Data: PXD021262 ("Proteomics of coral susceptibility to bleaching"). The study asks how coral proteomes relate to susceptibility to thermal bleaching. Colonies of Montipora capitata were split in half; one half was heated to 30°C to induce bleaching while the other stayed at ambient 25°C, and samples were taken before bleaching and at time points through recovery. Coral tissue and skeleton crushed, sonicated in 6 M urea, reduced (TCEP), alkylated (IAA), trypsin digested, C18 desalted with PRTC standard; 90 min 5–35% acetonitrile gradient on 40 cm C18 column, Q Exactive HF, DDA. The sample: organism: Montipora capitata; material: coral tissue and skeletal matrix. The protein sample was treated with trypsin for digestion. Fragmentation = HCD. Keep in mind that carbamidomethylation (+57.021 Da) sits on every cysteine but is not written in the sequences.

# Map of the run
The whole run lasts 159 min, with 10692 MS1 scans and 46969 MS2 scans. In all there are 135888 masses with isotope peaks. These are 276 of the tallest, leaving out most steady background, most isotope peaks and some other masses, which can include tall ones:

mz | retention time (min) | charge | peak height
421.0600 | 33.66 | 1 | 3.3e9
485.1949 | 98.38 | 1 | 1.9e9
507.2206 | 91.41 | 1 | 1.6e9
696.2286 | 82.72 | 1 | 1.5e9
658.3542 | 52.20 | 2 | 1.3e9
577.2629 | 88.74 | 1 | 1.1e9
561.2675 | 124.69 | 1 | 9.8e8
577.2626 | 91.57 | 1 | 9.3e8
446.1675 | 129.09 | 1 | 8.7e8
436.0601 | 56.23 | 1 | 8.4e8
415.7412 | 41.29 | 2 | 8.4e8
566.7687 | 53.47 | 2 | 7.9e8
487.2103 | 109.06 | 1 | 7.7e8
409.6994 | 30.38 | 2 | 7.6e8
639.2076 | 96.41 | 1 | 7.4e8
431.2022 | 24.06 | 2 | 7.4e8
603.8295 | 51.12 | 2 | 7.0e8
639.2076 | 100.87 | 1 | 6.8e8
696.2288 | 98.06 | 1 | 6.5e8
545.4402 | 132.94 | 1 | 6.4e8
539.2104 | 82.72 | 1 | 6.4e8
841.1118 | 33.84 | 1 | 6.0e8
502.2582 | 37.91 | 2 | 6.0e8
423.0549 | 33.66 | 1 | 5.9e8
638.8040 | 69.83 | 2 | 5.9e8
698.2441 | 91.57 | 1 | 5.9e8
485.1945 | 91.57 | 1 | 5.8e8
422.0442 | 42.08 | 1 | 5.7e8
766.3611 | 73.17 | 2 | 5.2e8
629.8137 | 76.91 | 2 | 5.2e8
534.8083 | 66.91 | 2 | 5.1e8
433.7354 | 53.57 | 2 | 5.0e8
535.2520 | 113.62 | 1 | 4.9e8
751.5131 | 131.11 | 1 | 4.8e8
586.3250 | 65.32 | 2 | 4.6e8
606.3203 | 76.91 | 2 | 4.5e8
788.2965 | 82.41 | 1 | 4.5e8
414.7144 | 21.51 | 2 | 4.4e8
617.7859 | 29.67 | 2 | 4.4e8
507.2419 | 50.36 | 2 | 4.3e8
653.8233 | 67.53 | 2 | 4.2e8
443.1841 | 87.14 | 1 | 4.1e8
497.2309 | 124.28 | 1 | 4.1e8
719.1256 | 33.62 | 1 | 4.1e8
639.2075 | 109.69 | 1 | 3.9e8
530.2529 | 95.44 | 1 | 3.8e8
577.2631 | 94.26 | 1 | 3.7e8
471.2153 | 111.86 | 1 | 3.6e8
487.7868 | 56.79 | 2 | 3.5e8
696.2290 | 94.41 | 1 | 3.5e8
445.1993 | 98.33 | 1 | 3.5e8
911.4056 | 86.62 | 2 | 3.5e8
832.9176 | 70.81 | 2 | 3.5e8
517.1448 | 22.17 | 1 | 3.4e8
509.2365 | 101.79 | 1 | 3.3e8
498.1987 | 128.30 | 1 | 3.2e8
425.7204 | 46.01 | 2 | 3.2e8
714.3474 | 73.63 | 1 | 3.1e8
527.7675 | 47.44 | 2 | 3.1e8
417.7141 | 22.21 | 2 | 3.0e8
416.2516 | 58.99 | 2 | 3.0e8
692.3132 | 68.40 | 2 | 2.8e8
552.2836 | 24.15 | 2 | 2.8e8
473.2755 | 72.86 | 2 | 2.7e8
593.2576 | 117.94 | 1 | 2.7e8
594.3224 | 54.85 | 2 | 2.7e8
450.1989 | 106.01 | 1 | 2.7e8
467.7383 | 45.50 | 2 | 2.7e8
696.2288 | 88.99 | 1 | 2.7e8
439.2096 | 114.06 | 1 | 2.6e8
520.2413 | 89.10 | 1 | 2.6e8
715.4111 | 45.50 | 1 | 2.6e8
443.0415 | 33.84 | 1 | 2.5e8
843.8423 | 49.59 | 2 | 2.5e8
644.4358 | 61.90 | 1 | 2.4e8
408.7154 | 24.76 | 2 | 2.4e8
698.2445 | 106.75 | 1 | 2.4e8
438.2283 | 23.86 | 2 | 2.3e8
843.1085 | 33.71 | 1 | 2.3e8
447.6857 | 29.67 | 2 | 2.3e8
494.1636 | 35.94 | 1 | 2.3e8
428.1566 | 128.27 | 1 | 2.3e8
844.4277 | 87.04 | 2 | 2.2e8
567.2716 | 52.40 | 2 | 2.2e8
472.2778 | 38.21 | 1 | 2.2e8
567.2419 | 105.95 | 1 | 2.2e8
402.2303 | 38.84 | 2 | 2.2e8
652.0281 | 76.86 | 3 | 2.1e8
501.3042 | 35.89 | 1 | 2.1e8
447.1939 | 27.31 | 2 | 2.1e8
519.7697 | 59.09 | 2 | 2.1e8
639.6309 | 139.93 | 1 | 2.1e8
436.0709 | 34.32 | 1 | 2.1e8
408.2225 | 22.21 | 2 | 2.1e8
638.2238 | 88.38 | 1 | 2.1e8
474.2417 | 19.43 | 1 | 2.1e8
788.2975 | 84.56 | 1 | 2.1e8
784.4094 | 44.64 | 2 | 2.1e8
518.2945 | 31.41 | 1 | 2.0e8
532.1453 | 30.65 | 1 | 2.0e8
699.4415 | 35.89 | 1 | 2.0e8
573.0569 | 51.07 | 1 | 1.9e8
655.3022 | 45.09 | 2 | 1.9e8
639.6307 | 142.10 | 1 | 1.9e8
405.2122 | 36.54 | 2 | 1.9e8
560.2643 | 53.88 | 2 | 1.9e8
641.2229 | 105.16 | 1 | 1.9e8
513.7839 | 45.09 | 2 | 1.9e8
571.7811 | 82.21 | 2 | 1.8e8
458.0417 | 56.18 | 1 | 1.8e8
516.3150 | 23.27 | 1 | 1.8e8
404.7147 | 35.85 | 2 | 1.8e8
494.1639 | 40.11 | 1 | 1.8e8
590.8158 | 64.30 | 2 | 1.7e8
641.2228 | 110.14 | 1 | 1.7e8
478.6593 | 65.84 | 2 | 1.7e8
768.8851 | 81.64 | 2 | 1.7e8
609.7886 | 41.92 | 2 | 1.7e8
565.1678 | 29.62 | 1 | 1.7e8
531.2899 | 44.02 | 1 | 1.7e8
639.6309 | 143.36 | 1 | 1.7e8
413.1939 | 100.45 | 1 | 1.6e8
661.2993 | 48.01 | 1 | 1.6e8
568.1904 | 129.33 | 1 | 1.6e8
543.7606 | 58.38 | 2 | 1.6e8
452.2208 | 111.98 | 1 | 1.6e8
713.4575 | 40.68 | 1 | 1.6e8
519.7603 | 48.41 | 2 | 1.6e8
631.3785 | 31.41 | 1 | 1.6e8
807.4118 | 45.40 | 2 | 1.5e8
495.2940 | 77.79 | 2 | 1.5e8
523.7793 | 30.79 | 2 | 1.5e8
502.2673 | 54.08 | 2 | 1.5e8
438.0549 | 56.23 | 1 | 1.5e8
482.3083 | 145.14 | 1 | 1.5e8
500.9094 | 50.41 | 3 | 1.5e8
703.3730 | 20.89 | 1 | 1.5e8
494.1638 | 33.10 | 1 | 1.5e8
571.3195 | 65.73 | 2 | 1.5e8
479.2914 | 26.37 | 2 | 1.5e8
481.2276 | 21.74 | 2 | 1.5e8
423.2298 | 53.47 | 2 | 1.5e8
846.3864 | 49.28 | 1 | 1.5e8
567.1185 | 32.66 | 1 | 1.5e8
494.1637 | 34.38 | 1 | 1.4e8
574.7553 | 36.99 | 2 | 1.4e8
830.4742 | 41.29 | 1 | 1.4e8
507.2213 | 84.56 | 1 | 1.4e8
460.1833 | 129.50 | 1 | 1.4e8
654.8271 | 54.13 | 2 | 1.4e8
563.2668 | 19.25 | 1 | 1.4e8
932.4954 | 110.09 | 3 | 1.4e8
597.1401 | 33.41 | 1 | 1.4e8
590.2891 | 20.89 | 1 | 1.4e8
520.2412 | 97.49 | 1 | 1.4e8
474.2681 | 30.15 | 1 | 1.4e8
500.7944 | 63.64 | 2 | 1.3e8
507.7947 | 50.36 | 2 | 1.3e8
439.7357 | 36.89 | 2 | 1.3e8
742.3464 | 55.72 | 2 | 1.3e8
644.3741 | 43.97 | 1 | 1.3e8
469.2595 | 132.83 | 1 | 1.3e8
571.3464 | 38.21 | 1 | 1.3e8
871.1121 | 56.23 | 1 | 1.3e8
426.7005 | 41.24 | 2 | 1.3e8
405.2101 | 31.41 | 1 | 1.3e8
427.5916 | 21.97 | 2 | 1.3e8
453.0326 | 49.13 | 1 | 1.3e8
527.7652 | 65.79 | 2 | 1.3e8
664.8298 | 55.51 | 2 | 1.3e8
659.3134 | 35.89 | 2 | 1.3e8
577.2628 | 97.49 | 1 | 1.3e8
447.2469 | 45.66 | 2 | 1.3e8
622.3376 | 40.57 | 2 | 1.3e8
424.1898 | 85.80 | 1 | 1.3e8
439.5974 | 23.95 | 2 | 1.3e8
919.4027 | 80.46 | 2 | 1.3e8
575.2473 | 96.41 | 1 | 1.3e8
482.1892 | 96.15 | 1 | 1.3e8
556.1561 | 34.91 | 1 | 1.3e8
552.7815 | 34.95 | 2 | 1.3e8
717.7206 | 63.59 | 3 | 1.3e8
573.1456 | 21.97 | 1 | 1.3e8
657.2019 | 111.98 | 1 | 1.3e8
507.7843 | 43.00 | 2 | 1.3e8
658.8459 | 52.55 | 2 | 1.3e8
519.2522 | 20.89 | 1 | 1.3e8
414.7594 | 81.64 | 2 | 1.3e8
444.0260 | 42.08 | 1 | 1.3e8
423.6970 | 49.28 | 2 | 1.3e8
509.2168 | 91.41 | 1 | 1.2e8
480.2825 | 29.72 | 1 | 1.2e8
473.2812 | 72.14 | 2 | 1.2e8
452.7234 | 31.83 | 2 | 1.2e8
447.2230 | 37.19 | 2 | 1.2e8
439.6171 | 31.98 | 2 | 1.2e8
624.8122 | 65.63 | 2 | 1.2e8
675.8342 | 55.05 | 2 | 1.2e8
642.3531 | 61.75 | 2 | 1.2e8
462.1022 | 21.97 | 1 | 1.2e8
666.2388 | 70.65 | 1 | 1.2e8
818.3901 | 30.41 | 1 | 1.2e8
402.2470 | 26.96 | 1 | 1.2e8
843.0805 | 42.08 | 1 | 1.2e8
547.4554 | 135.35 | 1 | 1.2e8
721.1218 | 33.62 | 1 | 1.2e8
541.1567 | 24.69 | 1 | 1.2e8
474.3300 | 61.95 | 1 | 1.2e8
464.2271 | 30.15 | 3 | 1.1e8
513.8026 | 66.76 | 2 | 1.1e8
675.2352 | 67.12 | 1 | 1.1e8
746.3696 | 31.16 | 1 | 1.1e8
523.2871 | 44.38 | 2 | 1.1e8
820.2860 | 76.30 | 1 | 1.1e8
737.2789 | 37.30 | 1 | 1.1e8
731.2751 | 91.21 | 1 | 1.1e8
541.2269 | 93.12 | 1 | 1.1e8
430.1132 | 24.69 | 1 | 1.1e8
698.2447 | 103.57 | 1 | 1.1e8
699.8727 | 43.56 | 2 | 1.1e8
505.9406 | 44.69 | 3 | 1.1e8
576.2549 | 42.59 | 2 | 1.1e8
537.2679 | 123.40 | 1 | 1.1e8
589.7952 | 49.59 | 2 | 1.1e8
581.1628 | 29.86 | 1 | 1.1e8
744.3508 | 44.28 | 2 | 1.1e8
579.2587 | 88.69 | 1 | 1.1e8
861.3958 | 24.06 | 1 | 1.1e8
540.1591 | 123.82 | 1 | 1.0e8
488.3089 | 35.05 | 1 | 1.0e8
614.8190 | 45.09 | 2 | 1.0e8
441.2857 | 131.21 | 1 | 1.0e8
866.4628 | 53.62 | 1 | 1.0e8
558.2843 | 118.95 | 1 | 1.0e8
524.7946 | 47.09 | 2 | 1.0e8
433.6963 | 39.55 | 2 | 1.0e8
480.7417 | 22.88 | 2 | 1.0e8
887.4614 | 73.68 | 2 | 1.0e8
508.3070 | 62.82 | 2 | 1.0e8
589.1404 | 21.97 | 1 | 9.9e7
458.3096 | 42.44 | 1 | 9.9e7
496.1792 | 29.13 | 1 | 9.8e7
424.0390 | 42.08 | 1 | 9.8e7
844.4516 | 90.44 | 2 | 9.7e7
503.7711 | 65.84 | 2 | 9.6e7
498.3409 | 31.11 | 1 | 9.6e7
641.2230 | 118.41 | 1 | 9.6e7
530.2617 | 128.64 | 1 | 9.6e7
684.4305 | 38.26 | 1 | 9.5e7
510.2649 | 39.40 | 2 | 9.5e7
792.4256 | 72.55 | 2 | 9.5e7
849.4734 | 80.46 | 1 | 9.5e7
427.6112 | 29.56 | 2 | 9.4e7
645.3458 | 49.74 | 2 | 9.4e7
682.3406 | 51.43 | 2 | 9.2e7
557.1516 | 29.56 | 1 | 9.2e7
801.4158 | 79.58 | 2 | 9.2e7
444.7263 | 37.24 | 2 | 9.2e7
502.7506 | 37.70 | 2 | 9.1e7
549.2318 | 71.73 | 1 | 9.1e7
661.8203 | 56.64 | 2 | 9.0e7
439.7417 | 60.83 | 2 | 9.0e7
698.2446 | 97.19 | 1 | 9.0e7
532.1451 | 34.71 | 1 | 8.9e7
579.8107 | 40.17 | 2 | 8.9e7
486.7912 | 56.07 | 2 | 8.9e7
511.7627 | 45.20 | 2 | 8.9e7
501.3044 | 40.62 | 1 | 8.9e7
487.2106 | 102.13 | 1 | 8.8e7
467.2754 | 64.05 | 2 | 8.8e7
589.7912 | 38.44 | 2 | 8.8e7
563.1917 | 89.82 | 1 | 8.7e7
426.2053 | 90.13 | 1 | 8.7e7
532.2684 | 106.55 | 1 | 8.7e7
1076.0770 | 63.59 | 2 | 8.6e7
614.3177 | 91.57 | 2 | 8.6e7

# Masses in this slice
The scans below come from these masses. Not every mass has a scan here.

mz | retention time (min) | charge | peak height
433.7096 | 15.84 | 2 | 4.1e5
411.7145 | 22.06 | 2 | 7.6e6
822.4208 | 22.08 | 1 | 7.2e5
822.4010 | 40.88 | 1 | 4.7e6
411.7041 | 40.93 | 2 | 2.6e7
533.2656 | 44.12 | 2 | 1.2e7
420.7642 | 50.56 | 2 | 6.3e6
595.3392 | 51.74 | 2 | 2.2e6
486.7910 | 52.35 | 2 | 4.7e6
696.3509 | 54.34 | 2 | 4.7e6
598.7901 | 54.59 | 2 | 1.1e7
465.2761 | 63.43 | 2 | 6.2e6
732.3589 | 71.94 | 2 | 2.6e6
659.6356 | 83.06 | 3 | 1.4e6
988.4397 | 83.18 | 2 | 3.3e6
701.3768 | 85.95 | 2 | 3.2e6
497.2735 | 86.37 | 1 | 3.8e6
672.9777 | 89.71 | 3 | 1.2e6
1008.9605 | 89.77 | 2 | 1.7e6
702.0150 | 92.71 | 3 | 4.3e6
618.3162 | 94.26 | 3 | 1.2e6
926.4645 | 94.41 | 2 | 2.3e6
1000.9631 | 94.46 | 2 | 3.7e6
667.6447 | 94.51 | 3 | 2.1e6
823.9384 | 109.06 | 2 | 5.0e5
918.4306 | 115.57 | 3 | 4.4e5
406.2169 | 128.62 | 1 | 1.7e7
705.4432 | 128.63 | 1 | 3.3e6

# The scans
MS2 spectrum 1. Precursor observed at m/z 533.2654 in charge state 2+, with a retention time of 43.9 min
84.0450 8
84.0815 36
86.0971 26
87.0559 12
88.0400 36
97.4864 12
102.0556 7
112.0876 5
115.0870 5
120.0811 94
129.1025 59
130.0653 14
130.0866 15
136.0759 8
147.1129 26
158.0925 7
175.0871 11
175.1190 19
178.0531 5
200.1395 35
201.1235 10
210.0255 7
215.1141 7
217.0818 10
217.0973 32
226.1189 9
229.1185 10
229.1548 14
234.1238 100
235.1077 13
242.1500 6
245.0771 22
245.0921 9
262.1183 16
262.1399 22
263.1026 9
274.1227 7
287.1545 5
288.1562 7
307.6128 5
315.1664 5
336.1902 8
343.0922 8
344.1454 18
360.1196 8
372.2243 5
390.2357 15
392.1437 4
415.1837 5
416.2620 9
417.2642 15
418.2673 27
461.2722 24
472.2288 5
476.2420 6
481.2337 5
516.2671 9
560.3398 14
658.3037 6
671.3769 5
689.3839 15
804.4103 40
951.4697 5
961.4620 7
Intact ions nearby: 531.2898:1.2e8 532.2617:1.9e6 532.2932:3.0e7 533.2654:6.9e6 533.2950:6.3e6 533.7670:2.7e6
Potential peptides:
  NFDEVAKDK, high
Peak assignments:
immonium E-H2O: 84.0450
immonium K-NH3: 84.0815
a1: 87.0559
immonium D: 88.0400
immonium E: 102.0556
immonium F: 120.0811
y1-H2O: 129.1025
y1-NH3: 130.0866
y1: 147.1129
int(AK): 200.1395
int(EV-CO): 201.1235
int(DE-CO): 217.0818
int(EV): 229.1185
a2: 234.1238
int(FD-CO): 235.1077
int(DE): 245.0771
b2-NH3: 245.0921
b2: 262.1183
y2: 262.1399
int(FD): 263.1026
int(AKD): 315.1664
y6-H2O++: 336.1902
int(DEV): 344.1454
b3-NH3: 360.1196
y3-H2O: 372.2243
y3: 390.2357
int(FDE): 392.1437
int(DEVA): 415.1837
y4: 461.2722
y8++: 476.2420
y5: 560.3398
y6-H2O: 671.3769
y6: 689.3839
y7: 804.4103
y8: 951.4697

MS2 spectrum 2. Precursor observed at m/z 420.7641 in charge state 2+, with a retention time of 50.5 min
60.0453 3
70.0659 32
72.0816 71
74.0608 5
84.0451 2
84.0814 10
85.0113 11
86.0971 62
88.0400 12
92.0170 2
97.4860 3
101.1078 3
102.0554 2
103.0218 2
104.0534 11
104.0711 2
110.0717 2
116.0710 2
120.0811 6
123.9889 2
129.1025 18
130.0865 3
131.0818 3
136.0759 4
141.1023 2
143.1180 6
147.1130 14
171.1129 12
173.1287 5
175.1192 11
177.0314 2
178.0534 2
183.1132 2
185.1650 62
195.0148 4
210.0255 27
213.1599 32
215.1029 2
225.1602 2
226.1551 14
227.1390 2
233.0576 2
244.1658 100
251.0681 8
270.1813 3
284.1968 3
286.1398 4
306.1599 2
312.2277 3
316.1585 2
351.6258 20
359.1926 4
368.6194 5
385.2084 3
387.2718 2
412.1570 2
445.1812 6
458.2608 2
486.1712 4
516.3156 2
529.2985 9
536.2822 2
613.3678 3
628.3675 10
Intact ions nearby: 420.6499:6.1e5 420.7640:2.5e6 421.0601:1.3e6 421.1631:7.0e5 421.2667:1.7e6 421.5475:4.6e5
Potential peptides:
  VLVAVDPK, high
Peak assignments:
immonium P: 70.0659
immonium V: 72.0816
immonium K-NH3: 84.0814
immonium L/I: 86.0971
immonium D: 88.0400
immonium K: 101.1078
y1-H2O: 129.1025
y1-NH3: 130.0865
int(VA-CO): 143.1180
y1: 147.1130
int(VA): 171.1129
a2: 185.1650
b2: 213.1599
int(VD): 215.1029
y2-H2O: 226.1551
y2-NH3: 227.1390
y2: 244.1658
int(VAV): 270.1813
int(LVA): 284.1968
int(AVD): 286.1398
b3: 312.2277
y3: 359.1926
int(VAVD): 385.2084
y4: 458.2608
y5: 529.2985
y6: 628.3675

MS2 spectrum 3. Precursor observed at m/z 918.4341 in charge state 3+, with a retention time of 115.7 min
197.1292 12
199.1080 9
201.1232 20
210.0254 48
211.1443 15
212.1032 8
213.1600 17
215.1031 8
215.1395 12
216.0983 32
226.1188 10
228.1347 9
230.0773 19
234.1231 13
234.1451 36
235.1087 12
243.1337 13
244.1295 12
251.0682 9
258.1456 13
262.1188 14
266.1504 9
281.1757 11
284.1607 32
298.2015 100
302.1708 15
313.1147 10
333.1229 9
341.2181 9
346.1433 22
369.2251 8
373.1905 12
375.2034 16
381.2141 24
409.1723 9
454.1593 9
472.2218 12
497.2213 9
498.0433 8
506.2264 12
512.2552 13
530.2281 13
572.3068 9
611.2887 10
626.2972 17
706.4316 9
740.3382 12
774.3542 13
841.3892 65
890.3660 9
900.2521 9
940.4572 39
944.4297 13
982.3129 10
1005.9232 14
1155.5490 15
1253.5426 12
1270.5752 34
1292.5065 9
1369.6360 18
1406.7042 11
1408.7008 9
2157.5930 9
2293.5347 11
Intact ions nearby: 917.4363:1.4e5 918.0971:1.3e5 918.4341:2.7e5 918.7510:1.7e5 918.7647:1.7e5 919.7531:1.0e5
Potential peptides:
  TTVMDVYNSMAGIVDSQVTNNMFSK picked at isotope +1, fairly high
Peak assignments:
y2: 234.1451
b3-H2O: 284.1607
b3: 302.1708
int(NSM): 333.1229
int(AGIV): 341.2181
int(VMD): 346.1433
int(MAGI): 373.1905
y3: 381.2141
y4: 512.2552
b5-H2O: 530.2281
y5: 626.2972
y6: 740.3382
y7: 841.3892
y8: 940.4572
y10: 1155.5490
y11: 1270.5752
y12: 1369.6360

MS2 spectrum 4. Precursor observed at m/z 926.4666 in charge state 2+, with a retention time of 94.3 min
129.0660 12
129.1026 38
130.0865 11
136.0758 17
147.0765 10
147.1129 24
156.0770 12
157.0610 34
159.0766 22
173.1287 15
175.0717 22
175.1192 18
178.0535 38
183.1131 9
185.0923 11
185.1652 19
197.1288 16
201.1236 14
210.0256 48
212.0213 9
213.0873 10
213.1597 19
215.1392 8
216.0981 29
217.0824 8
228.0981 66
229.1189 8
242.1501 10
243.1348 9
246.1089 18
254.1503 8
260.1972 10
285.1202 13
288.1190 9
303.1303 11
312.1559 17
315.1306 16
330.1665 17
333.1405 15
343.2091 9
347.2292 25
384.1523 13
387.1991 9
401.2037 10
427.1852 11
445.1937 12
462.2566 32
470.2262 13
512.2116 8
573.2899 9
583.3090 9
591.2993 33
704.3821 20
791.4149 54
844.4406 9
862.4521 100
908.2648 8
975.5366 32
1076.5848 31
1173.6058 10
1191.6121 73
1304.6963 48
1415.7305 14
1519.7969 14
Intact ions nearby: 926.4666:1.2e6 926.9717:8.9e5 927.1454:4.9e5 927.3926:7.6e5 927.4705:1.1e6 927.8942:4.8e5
Potential peptides:
  SSASSQLDTIASLEDSLK, high
Peak assignments:
y1-H2O: 129.1026
y1-NH3: 130.0865
a2: 147.0765
y1: 147.1129
b2-H2O: 157.0610
int(SA): 159.0766
int(SL-CO): 173.1287
b2: 175.0717
int(SL-H2O): 183.1131
int(TI-H2O): 197.1288
int(SL): 201.1236
int(TI): 215.1392
int(SQ): 216.0981
int(DT): 217.0824
b3-H2O: 228.0981
int(LD): 229.1189
int(QL): 242.1501
int(LE): 243.1348
b3: 246.1089
y2: 260.1972
int(SSQ-H2O): 285.1202
int(SSQ): 303.1303
int(LDT-H2O): 312.1559
b4-H2O: 315.1306
int(LDT): 330.1665
b4: 333.1405
y3: 347.2292
int(DTIA): 401.2037
int(SLED): 445.1937
y4: 462.2566
y5-H2O: 573.2899
y5: 591.2993
y6: 704.3821
y7: 791.4149
y8-H2O: 844.4406
y8: 862.4521
y9: 975.5366
y10: 1076.5848
y11-H2O: 1173.6058
y11: 1191.6121
y12: 1304.6963
y13-NH3: 1415.7305
y14: 1519.7969

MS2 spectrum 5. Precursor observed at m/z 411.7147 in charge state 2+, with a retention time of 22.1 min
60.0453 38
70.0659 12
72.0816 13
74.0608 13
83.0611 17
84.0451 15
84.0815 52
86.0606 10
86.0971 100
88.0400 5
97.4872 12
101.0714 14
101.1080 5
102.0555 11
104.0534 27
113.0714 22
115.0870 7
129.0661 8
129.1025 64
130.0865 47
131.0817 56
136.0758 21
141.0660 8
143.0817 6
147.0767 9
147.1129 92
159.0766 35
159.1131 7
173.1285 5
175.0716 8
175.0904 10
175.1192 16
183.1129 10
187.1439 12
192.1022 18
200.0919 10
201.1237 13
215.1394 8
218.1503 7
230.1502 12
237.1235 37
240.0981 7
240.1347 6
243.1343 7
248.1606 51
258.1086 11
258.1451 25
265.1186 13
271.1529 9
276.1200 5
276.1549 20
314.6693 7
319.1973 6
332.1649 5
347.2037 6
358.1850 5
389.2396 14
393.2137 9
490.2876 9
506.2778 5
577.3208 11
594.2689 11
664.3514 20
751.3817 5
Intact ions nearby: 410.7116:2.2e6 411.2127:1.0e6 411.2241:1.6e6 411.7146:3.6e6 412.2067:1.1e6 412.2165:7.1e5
Potential peptides:
  ASSSTLEK, high
Peak assignments:
immonium S: 60.0453
immonium T: 74.0608
immonium E-H2O: 84.0451
immonium K-NH3: 84.0815
immonium L/I: 86.0971
immonium K: 101.1080
immonium E: 102.0555
y1-H2O: 129.1025
y1-NH3: 130.0865
a2: 131.0817
b2-H2O: 141.0660
y1: 147.1129
b2: 159.0766
int(SST-H2O): 258.1086
y2-H2O: 258.1451
int(SST): 276.1200
y2: 276.1549
y3: 389.2396
y4: 490.2876
y5: 577.3208
y6: 664.3514
y7: 751.3817

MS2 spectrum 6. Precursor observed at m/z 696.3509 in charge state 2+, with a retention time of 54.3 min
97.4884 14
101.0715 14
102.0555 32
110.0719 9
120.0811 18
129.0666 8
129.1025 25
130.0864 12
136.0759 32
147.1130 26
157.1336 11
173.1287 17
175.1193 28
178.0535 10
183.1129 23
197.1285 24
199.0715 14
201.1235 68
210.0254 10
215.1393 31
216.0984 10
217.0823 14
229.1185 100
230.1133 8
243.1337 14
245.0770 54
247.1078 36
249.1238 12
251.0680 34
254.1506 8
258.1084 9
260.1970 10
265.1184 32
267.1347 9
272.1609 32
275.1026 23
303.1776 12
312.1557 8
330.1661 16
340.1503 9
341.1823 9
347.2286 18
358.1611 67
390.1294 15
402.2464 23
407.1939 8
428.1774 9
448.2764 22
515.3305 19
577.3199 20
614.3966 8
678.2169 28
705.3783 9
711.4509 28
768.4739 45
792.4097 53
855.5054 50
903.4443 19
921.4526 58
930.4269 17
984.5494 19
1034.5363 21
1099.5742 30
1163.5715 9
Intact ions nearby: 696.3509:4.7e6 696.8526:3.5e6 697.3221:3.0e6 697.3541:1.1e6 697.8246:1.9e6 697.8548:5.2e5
Potential peptides:
  LDQ[Deamidated]IESQETSLK, high
Peak assignments:
immonium Q: 101.0715
immonium E: 102.0555
y1-H2O: 129.1025
y1-NH3: 130.0864
y1: 147.1130
a2: 201.1235
b2: 229.1185
y2: 260.1970
a3: 330.1661
b3-H2O: 340.1503
y3: 347.2286
b3: 358.1611
y4: 448.2764
y5: 577.3199
y6: 705.3783
y7: 792.4097
y8-H2O: 903.4443
y8: 921.4526
y9: 1034.5363
y10: 1163.5715

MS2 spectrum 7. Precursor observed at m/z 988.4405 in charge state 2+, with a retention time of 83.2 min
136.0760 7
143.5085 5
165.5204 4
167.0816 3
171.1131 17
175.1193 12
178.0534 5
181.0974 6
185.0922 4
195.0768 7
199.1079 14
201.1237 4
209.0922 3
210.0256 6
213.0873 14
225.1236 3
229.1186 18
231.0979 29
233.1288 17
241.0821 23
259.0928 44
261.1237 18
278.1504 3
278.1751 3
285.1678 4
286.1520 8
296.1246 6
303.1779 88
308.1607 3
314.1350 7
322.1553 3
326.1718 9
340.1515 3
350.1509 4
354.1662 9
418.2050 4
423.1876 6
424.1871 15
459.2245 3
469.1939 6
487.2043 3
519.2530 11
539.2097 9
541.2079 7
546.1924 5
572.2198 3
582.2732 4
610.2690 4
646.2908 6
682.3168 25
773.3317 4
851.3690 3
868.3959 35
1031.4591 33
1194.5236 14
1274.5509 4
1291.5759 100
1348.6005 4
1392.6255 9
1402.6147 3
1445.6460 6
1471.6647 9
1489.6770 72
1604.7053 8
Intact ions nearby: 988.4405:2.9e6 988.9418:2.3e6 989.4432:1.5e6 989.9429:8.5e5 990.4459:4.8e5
Potential peptides:
  EEIDPTPYYWYTDQR, high
Peak assignments:
immonium Y: 136.0760
int(PT-CO): 171.1131
y1: 175.1193
int(PT-H2O): 181.0974
int(DP-CO): 185.0922
int(PT): 199.1079
int(ID-CO): 201.1237
int(DP): 213.0873
int(ID): 229.1186
a2: 231.0979
int(PY-CO): 233.1288
b2-H2O: 241.0821
b2: 259.0928
int(PY): 261.1237
y2-H2O: 285.1678
y2-NH3: 286.1520
int(DPT-H2O): 296.1246
y2: 303.1779
int(DPT): 314.1350
int(YW-CO): 322.1553
int(IDP): 326.1718
int(YW): 350.1509
b3-H2O: 354.1662
y3: 418.2050
int(PYY): 424.1871
int(PTPY): 459.2245
b4-H2O: 469.1939
b4: 487.2043
y4: 519.2530
int(PYYW): 610.2690
y9++: 646.2908
y5: 682.3168
int(PYYWY): 773.3317
y6-NH3: 851.3690
y6: 868.3959
y7: 1031.4591
y8: 1194.5236
y9-NH3: 1274.5509
y9: 1291.5759
y10: 1392.6255
y11-H2O: 1471.6647
y11: 1489.6770
y12: 1604.7053

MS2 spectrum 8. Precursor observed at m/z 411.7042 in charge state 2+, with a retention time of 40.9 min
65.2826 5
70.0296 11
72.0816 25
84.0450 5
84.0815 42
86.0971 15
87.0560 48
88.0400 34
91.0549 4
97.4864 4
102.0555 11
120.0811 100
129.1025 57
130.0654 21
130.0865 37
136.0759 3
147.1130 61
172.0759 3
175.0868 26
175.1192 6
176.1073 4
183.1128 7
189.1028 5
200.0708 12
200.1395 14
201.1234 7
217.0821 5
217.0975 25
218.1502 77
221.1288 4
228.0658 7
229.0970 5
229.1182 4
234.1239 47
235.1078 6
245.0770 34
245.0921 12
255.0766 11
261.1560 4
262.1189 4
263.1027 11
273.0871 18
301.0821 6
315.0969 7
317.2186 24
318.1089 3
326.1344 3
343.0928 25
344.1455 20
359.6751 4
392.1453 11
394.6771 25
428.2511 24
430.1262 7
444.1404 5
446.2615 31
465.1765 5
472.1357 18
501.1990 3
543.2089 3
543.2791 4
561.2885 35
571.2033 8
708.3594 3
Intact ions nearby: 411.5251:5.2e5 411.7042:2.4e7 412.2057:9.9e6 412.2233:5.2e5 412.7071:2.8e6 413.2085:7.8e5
Relative to scan 1, this peptide measures about 243.12 Da lighter. Shared peaks include that scan's b2 and y1. Shifted by that mass: scan 1's y4 to 218.1502 (y2 here), y5 to 317.2186 (y3 here), y6 to 446.2615 (y4 here), y7 to 561.2885 (y5 here), y8 to 708.3594 (y6 here).
Potential peptides:
  NFDEVAK, high
Peak assignments:
immonium V: 72.0816
immonium E-H2O: 84.0450
immonium K-NH3: 84.0815
a1: 87.0560
immonium D: 88.0400
immonium E: 102.0555
immonium F: 120.0811
y1-H2O: 129.1025
y1-NH3: 130.0865
y1: 147.1130
y2-H2O: 200.1395
y2-NH3: 201.1234
int(DE-CO): 217.0821
y2: 218.1502
int(EV): 229.1182
a2: 234.1239
int(FD-CO): 235.1078
int(DE): 245.0770
b2-NH3: 245.0921
b2: 262.1189
int(FD): 263.1027
y3: 317.2186
int(DEV-H2O): 326.1344
int(DEV): 344.1455
int(FDE): 392.1453
y4-H2O: 428.2511
y4: 446.2615
y5-H2O: 543.2791
y5: 561.2885
y6: 708.3594

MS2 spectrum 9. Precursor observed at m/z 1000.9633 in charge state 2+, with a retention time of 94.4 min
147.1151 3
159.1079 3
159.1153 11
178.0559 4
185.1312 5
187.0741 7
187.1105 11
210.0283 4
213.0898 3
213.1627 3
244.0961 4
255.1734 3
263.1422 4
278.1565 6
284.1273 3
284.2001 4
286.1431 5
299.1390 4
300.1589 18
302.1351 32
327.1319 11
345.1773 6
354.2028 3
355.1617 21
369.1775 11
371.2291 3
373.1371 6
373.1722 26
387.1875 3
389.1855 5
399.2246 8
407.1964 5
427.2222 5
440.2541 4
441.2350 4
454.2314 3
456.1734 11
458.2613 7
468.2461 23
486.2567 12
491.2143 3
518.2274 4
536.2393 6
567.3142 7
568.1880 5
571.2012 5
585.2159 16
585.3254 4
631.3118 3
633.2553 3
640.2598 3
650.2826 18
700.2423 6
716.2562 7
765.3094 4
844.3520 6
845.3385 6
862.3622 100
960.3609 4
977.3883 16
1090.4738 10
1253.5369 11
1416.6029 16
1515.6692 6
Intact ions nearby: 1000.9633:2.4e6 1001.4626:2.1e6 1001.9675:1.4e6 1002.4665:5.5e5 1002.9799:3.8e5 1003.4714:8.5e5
Potential peptides:
  SVDALVYYIDPDNEEMK, high
Peak assignments:
y1: 147.1151
a2: 159.1153
b2: 187.1105
y2: 278.1565
b3-H2O: 284.1273
int(YY-CO): 299.1390
b3: 302.1351
int(YY): 327.1319
a4: 345.1773
b4-H2O: 355.1617
int(NEE): 373.1371
b4: 373.1722
y3-H2O: 389.1855
int(VDAL): 399.2246
y3: 407.1964
int(PDNE): 456.1734
a5: 458.2613
b5-H2O: 468.2461
b5: 486.2567
y4-H2O: 518.2274
y4: 536.2393
b6-H2O: 567.3142
int(PDNEE): 585.2159
b6: 585.3254
y5-NH3: 633.2553
y5: 650.2826
int(PDNEEM): 716.2562
y6: 765.3094
y7-H2O: 844.3520
y7-NH3: 845.3385
y7: 862.3622
y8-NH3: 960.3609
y8: 977.3883
y9: 1090.4738
y10: 1253.5369
y11: 1416.6029
y12: 1515.6692

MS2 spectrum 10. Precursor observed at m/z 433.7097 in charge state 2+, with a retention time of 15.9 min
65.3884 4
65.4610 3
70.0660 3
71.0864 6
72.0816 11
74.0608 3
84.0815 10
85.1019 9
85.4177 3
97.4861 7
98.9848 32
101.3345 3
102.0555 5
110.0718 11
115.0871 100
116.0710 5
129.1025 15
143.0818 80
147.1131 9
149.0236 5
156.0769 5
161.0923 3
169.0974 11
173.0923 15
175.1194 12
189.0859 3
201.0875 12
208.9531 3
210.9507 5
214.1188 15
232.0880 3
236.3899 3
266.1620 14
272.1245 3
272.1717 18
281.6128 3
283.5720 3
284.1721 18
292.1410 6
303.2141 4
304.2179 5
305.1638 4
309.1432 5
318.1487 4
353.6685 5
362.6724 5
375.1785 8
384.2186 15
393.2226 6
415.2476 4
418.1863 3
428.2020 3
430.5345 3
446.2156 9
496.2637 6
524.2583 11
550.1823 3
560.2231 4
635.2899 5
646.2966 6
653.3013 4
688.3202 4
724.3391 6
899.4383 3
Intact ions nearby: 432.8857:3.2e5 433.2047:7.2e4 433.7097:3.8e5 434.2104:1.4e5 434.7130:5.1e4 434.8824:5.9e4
Potential peptides:
  AAAEMM[Oxidation]VK, medium
  AAAEM[Oxidation]MVK, very low
Positional isomers that this scan does not fully resolve.
Peak assignments for the leading candidate:
immonium V: 72.0816
immonium K-NH3: 84.0815
immonium E: 102.0555
a2: 115.0871
y1-H2O: 129.1025
b2: 143.0818
y1: 147.1131
int(AE-CO): 173.0923
int(AE): 201.0875
b3: 214.1188
int(AAE): 272.1245
y5-H2O++: 318.1487
y6-H2O++: 353.6685
y6++: 362.6724
y4: 524.2583
y5-H2O: 635.2899
y5: 653.3013
y6: 724.3391

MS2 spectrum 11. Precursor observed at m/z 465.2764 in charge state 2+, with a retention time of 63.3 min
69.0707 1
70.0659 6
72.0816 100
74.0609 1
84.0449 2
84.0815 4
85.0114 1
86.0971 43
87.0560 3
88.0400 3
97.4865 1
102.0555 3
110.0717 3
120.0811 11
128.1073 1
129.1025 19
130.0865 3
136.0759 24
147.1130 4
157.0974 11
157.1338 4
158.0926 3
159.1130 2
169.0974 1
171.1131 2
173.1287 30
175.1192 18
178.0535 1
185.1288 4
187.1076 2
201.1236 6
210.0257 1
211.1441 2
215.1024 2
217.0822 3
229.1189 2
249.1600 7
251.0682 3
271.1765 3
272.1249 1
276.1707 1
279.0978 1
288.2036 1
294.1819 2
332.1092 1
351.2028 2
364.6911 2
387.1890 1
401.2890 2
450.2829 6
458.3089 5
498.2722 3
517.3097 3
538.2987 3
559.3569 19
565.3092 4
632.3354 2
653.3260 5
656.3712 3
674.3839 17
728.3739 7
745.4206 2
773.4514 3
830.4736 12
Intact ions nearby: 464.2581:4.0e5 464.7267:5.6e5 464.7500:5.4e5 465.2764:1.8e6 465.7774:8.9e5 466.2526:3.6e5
Potential peptides:
  VGVDTGLLR, high
Peak assignments:
immonium V: 72.0816
immonium T: 74.0609
immonium L/I: 86.0971
immonium D: 88.0400
a2: 129.1025
b2: 157.0974
y1-NH3: 158.0926
int(GL): 171.1131
y1: 175.1192
int(VD-CO): 187.1076
int(VD): 215.1024
int(DT): 217.0822
y2-NH3: 271.1765
int(GVD): 272.1249
y2: 288.2036
int(DTGL): 387.1890
y3: 401.2890
y4: 458.3089
y5: 559.3569
y6-H2O: 656.3712
y6: 674.3839
y7: 773.4514
y8: 830.4736

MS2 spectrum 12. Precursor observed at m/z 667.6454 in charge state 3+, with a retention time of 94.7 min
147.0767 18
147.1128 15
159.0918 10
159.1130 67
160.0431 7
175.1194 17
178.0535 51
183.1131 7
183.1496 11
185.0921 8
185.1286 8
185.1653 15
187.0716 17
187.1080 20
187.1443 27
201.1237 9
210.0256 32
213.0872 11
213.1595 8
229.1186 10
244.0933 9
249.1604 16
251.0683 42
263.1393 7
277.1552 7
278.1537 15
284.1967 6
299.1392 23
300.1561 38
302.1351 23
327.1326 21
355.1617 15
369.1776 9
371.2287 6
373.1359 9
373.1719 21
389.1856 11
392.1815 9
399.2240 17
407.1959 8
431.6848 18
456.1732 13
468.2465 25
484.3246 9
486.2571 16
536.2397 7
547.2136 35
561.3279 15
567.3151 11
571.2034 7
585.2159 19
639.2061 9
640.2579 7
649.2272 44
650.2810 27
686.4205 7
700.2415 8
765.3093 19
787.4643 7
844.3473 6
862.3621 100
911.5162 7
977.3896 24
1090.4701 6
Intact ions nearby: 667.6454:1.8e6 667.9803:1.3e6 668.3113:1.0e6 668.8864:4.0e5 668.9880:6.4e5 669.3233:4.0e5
The same neutral mass as scan 9, at another charge and at about the same time. Recurring here: that scan's y2, y3, y4, y5, y6, y7, y8 and y9.
Potential peptides:
  SVDALVYYIDPDNEEMK, high
Peak assignments:
y1: 147.1128
a2: 159.1130
int(DP-CO): 185.0921
int(AL): 185.1286
int(LV-CO): 185.1653
int(DA): 187.0716
b2: 187.1080
int(ID-CO): 201.1237
int(DP): 213.0872
int(LV): 213.1595
int(ID): 229.1186
int(NE): 244.0933
int(YI-CO): 249.1604
int(VY): 263.1393
int(YI): 277.1552
y2: 278.1537
int(ALV): 284.1967
int(YY-CO): 299.1392
int(DAL): 300.1561
b3: 302.1351
int(YY): 327.1326
b4-H2O: 355.1617
int(NEE): 373.1359
b4: 373.1719
y3-H2O: 389.1856
int(YID): 392.1815
int(VDAL): 399.2240
y3: 407.1959
y7++: 431.6848
int(PDNE): 456.1732
b5-H2O: 468.2465
b5: 486.2571
y4: 536.2397
b6-H2O: 567.3151
int(PDNEE): 585.2159
y5: 650.2810
y6: 765.3093
y7-H2O: 844.3473
y7: 862.3621
y8: 977.3896
y9: 1090.4701

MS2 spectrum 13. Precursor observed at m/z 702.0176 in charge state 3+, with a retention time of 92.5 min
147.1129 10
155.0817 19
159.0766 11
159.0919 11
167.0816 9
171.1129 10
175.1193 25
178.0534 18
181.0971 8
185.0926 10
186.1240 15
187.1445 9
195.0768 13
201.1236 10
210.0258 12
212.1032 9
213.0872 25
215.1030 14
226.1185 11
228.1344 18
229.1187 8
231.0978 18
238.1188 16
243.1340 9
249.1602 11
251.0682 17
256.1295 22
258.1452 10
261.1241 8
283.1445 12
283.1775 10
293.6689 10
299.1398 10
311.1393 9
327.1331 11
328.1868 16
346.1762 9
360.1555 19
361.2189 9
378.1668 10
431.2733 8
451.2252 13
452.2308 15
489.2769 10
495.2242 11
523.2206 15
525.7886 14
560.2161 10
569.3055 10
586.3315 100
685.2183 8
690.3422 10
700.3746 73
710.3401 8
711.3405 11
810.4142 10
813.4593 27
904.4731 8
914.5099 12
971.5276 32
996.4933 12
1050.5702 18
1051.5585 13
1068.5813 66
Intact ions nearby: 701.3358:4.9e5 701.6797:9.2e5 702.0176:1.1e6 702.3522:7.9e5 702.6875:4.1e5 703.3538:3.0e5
Potential peptides:
  EKIDPTPYYWYTDQRK picked at isotope +1, medium
Peak assignments:
y1: 147.1129
immonium W: 159.0919
b2: 258.1452
y3: 431.2733
y10++: 710.3401
y6: 810.4142
y7: 996.4933

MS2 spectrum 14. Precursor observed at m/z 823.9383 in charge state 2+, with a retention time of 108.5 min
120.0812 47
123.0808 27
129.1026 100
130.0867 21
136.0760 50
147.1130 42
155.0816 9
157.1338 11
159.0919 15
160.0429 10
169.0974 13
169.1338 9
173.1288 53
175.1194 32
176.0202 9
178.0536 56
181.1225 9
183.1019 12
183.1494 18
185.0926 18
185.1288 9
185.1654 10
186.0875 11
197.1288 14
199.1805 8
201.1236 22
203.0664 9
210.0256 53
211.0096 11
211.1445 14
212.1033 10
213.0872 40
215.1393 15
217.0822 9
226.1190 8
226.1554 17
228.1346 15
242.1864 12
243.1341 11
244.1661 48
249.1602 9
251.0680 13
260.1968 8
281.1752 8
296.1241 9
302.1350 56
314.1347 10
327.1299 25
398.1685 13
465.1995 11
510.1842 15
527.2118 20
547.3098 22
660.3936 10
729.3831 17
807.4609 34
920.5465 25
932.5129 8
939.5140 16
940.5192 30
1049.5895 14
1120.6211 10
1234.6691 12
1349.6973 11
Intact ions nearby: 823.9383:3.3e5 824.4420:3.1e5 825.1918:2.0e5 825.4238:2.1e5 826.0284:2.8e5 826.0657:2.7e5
Potential peptides:
  SIPDNAEIFIADTLK, high
Peak assignments:
immonium F: 120.0812
y1-H2O: 129.1026
y1-NH3: 130.0867
y1: 147.1130
a2: 173.1288
b2: 201.1236
y2-H2O: 242.1864
y2: 260.1968
int(PDN): 327.1299
int(PDNA): 398.1685
int(PDNAE): 527.2118
y5: 547.3098
y6: 660.3936
y7: 807.4609
y8: 920.5465
y9: 1049.5895
y10: 1120.6211
y11: 1234.6691
y12: 1349.6973

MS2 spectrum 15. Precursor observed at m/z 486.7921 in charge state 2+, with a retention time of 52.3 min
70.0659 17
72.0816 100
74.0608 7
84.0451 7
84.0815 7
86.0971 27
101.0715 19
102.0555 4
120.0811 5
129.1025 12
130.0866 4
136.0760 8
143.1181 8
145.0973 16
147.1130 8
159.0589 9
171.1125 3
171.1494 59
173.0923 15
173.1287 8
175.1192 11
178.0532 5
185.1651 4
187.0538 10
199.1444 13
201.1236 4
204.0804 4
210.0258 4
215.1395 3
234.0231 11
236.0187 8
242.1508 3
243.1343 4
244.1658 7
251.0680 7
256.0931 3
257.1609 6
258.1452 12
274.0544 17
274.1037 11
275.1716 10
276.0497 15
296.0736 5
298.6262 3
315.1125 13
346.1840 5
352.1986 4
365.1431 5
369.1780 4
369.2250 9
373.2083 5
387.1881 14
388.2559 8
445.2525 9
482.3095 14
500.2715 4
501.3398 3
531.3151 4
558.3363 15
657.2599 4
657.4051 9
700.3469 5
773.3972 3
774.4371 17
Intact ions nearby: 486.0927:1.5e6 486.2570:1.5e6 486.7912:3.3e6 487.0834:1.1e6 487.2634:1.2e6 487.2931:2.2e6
Potential peptides:
  VVGSELIQK, fairly high
Peak assignments:
immonium V: 72.0816
immonium E-H2O: 84.0451
immonium K-NH3: 84.0815
immonium L/I: 86.0971
immonium Q: 101.0715
immonium E: 102.0555
y1-H2O: 129.1025
y1-NH3: 130.0866
y1: 147.1130
a2: 171.1494
b2: 199.1444
int(GSE-H2O): 256.0931
y2-H2O: 257.1609
y2-NH3: 258.1452
int(GSE): 274.1037
y2: 275.1716
int(GSEL): 387.1881
y3: 388.2559
y4: 501.3398
y7: 774.4371

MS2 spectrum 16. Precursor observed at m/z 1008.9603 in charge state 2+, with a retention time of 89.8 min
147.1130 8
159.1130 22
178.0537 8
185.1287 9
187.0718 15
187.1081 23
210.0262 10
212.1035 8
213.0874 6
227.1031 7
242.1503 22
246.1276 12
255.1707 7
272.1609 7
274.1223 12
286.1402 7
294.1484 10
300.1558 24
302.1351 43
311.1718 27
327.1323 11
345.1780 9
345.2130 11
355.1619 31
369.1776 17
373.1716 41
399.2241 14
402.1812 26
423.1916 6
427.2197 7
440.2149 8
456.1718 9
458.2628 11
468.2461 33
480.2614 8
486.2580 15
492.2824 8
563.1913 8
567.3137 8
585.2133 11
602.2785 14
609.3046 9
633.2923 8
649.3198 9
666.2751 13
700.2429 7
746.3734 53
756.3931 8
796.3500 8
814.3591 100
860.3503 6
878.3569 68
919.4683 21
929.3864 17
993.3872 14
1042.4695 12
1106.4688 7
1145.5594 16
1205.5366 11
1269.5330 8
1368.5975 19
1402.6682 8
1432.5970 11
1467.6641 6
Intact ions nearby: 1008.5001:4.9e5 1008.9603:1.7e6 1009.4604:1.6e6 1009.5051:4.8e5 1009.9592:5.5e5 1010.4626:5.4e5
Compared with scan 12, the neutral mass is about 15.99 Da heavier. The peaks in common include that scan's b2, b3, b4, b5 and y1. Moved by the same mass: that scan's y2 to 294.1484, y3 to 423.1916, y5 to 666.2751, y7 to 878.3569, y8 to 993.3872.
Potential peptides:
  SVDALVYYIDPDNEEM[Oxidation]K, high
Peak assignments:
y1: 147.1130
a2: 159.1130
int(AL): 185.1287
int(DA): 187.0718
b2: 187.1081
int(DP): 213.0874
int(VDA): 286.1402
y2: 294.1484
int(DAL): 300.1558
b3: 302.1351
int(YY): 327.1323
a4: 345.1780
b4-H2O: 355.1619
b4: 373.1716
int(VDAL): 399.2241
y3: 423.1916
int(PDNE): 456.1718
a5: 458.2628
b5-H2O: 468.2461
b5: 486.2580
b6-H2O: 567.3137
int(PDNEE): 585.2133
y5-CH4SO: 602.2785
y5: 666.2751
y13-NH3++: 814.3591
y7-H2O: 860.3503
y7: 878.3569
y8-CH4SO: 929.3864
y8: 993.3872
y9-CH4SO: 1042.4695
y9: 1106.4688
y10-CH4SO: 1205.5366
y10: 1269.5330
y11-CH4SO: 1368.5975
y11: 1432.5970
y12-CH4SO: 1467.6641

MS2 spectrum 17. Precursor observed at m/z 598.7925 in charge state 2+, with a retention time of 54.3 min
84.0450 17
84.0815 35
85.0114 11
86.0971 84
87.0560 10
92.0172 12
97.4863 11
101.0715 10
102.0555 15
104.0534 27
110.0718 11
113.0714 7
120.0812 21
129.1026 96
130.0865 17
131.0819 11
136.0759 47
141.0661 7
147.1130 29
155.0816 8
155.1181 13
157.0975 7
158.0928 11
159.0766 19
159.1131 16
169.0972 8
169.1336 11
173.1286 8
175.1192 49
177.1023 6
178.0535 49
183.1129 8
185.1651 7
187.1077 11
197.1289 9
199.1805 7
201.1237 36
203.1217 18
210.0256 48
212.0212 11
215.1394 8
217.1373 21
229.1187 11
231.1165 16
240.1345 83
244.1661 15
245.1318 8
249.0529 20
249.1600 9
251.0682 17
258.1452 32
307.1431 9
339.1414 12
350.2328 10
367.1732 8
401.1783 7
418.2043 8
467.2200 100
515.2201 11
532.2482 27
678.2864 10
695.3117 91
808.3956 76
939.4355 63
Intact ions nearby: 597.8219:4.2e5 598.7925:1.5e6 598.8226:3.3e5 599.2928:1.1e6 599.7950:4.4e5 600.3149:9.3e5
Potential peptides:
  ASVMLYNNER, high
Peak assignments:
immonium E-H2O: 84.0450
immonium L/I: 86.0971
immonium N: 87.0560
immonium E: 102.0555
immonium M: 104.0534
a2: 131.0819
immonium Y: 136.0759
b2-H2O: 141.0661
y1-NH3: 158.0928
b2: 159.0766
int(SV-CO): 159.1131
int(SV-H2O): 169.0972
y1: 175.1192
int(SV): 187.1077
int(VM-CO): 203.1217
int(ML-CO): 217.1373
int(VM): 231.1165
b3-H2O: 240.1345
int(ML): 245.1318
b3: 258.1452
y3-NH3: 401.1783
y3: 418.2043
y4-NH3: 515.2201
y4: 532.2482
y5-NH3: 678.2864
y5: 695.3117
y6: 808.3956
y7: 939.4355

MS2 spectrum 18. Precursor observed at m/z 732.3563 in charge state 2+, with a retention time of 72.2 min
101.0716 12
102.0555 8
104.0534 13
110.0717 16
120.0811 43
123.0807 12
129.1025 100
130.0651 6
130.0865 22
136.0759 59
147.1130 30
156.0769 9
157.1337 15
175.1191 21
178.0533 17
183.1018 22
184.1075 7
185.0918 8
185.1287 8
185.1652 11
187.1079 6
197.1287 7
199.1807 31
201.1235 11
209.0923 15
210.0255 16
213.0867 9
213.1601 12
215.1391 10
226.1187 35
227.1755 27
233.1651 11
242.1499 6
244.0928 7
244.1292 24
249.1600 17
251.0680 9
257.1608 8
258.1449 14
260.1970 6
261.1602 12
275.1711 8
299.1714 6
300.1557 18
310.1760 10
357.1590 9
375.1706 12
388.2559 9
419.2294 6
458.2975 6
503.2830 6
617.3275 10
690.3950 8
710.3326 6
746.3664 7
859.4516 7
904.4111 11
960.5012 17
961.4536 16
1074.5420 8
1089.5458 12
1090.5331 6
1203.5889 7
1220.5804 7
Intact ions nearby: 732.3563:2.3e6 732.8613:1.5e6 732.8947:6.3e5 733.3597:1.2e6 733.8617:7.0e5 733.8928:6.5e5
Potential peptides:
  DKM[Oxidation]E[Methyl]ALENDLQK, fairly high
Peak assignments:
immonium Q: 101.0716
immonium E: 102.0555
immonium M: 104.0534
y1-H2O: 129.1025
y1-NH3: 130.0865
y1: 147.1130
b2-H2O: 226.1187
b2: 244.1292
y2-H2O: 257.1608
y2-NH3: 258.1449
y2: 275.1711
y3: 388.2559
y4: 503.2830
y5: 617.3275
y6: 746.3664
y7: 859.4516
y10: 1220.5804

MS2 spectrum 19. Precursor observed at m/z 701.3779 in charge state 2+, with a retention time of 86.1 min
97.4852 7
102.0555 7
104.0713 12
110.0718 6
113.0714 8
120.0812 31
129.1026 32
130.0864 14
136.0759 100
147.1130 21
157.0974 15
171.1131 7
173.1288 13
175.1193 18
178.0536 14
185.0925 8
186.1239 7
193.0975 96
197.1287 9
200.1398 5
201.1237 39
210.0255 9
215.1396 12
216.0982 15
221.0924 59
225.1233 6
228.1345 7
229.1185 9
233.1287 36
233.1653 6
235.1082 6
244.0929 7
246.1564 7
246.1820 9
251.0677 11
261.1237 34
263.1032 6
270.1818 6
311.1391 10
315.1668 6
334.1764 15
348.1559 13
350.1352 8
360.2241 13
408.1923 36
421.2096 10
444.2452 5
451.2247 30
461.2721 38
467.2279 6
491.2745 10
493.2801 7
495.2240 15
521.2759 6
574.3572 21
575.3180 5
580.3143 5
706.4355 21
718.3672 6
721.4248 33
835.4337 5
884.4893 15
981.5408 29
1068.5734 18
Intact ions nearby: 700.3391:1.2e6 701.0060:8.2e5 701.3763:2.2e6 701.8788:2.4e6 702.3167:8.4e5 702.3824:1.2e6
Potential peptides:
  GYISPYFITNVK, high
Peak assignments:
immonium F: 120.0812
y1-H2O: 129.1026
y1-NH3: 130.0864
immonium Y: 136.0759
y1: 147.1130
int(SP-CO): 157.0974
int(IS-CO): 173.1288
int(SP): 185.0925
a2: 193.0975
int(IT-H2O): 197.1287
int(IS): 201.1237
int(IT): 215.1396
int(TN): 216.0982
b2: 221.0924
int(PY-CO): 233.1287
y2: 246.1820
int(PY): 261.1237
int(YF): 311.1391
int(TNV): 315.1668
b3: 334.1764
int(SPY): 348.1559
y3: 360.2241
int(PYF): 408.1923
b4: 421.2096
y4-NH3: 444.2452
y4: 461.2721
y8++: 491.2745
int(SPYF): 495.2240
int(PYFI): 521.2759
y5: 574.3572
y6: 721.4248
y7: 884.4893
y8: 981.5408
y9: 1068.5734

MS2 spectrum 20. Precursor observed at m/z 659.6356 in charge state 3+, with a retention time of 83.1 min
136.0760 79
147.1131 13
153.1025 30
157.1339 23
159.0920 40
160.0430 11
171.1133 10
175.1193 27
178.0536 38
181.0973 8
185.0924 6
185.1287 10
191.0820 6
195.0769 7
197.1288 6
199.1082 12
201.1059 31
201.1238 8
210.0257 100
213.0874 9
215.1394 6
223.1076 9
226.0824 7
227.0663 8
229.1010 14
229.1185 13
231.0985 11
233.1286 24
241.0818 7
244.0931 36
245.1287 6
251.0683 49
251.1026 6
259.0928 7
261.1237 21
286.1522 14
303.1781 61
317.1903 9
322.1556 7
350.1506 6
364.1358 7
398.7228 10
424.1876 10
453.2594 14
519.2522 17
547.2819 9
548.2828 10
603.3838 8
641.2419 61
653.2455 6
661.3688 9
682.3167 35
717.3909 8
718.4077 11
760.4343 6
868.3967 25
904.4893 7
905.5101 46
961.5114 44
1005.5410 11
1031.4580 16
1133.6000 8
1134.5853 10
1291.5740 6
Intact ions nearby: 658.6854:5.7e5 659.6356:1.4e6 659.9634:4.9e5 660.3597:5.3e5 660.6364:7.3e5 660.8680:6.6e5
Potential peptides:
  EEIDPTPYYWYTDQR picked at isotope +1, fairly high
Peak assignments:
immonium Y: 136.0760
immonium W: 159.0920
y1: 175.1193
a2: 231.0985
b2-H2O: 241.0818
b2: 259.0928
y2-NH3: 286.1522
y2: 303.1781
int(PYY): 424.1876
y4: 519.2522
y5: 682.3167
y6: 868.3967
y7: 1031.4580
y9: 1291.5740

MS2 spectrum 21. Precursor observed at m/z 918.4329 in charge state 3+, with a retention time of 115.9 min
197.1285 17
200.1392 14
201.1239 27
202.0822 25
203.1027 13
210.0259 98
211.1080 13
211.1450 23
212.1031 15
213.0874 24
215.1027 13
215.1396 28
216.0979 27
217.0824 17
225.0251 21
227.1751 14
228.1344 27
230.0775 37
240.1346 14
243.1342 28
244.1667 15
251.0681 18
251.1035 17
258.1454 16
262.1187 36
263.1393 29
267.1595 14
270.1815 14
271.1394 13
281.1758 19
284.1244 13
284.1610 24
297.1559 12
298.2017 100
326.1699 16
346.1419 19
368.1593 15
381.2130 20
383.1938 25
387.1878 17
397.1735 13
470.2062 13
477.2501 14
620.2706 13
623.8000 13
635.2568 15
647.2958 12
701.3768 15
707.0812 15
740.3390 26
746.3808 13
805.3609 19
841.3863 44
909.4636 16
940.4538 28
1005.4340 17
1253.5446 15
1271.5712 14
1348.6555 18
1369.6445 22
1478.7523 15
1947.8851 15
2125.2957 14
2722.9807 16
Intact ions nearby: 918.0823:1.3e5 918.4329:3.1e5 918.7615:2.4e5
Potential peptides:
  TTVMDVYNSMAGIVDSQVTNNMFSK picked at isotope +1, fairly high
Peak assignments:
b2: 203.1027
b3-H2O: 284.1610
y3: 381.2130
y6: 740.3390
y7: 841.3863
y8: 940.4538
y11-NH3: 1253.5446
y12: 1369.6445

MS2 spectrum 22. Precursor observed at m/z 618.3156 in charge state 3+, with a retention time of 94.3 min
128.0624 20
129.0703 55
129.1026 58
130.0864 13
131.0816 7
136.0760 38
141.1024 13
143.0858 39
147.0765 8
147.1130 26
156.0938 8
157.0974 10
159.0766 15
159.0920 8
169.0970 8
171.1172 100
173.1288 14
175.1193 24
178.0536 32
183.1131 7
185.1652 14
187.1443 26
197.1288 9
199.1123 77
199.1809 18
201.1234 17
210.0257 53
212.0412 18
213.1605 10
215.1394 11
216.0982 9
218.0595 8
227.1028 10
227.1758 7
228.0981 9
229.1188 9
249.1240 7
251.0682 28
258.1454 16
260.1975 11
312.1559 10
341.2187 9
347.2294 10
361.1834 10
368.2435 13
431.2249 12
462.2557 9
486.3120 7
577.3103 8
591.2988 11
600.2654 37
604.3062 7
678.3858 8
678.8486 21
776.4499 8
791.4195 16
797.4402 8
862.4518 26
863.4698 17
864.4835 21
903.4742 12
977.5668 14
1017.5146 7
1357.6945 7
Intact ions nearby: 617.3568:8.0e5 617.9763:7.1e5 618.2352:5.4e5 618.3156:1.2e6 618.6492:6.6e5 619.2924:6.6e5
Potential peptides:
  SSASSQLDTIASLEDSLK picked at isotope +1, fairly high
Peak assignments:
y1-H2O: 129.1026
y1-NH3: 130.0864
a2: 147.0765
y1: 147.1130
b3-H2O: 228.0981
y2: 260.1975
y3: 347.2294
y4: 462.2557
y5: 591.2988
y7: 791.4195
y8: 862.4518

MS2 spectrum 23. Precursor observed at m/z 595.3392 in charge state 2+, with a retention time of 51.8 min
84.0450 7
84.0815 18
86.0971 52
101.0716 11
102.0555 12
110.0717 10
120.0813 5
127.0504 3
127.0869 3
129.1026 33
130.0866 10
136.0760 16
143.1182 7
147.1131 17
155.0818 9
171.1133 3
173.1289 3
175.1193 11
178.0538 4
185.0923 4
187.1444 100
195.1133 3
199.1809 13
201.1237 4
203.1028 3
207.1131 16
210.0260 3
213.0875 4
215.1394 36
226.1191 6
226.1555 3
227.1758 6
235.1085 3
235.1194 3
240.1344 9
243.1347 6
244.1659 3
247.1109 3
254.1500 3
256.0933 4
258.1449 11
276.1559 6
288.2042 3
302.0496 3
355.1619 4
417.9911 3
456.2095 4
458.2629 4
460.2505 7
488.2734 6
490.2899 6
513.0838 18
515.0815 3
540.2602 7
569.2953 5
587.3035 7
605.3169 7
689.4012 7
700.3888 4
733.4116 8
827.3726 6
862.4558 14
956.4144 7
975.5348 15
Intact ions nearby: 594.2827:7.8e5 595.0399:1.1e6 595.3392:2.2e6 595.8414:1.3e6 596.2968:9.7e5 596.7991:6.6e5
Potential peptides:
  TIIEKDTLEK, high
Peak assignments:
immonium E-H2O: 84.0450
immonium K-NH3: 84.0815
immonium L/I: 86.0971
immonium E: 102.0555
y1-H2O: 129.1026
y1-NH3: 130.0866
y1: 147.1131
a2: 187.1444
int(II-CO): 199.1809
b2: 215.1394
int(II): 227.1758
int(IE): 243.1347
y2-H2O: 258.1449
y2: 276.1559
int(KDTL): 458.2629
y8++: 488.2734
y4: 490.2899
y5-H2O: 587.3035
y5: 605.3169
b6: 700.3888
y6: 733.4116
y7: 862.4558
y8: 975.5348

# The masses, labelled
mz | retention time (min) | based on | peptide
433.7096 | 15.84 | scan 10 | AAAEMM[Oxidation]VK (uncertain)
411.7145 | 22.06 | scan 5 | ASSSTLEK
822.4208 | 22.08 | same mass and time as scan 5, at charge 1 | ASSSTLEK
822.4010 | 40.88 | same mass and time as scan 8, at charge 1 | NFDEVAK
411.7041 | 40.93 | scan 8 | NFDEVAK
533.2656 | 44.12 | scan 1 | NFDEVAKDK
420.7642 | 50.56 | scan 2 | VLVAVDPK
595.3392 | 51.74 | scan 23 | TIIEKDTLEK
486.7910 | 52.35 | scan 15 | VVGSELIQK
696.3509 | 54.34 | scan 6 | LDQ[Deamidated]IESQETSLK
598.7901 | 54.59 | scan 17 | ASVMLYNNER
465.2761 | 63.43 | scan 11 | VGVDTGLLR
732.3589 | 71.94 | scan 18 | DKM[Oxidation]E[Methyl]ALENDLQK
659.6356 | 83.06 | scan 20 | EEIDPTPYYWYTDQR picked at isotope +1
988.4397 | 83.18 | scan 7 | EEIDPTPYYWYTDQR
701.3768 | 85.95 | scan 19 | GYISPYFITNVK
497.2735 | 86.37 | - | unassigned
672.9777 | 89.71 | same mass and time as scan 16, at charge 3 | SVDALVYYIDPDNEEM[Oxidation]K
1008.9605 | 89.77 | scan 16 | SVDALVYYIDPDNEEM[Oxidation]K
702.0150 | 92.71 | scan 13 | EKIDPTPYYWYTDQRK picked at isotope +1 (uncertain)
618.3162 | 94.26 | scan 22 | SSASSQLDTIASLEDSLK picked at isotope +1
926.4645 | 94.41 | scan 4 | SSASSQLDTIASLEDSLK
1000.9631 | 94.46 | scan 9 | SVDALVYYIDPDNEEMK
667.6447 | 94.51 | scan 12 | SVDALVYYIDPDNEEMK
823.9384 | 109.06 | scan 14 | SIPDNAEIFIADTLK
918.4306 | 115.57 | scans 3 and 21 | TTVMDVYNSMAGIVDSQVTNNMFSK picked at isotope +1
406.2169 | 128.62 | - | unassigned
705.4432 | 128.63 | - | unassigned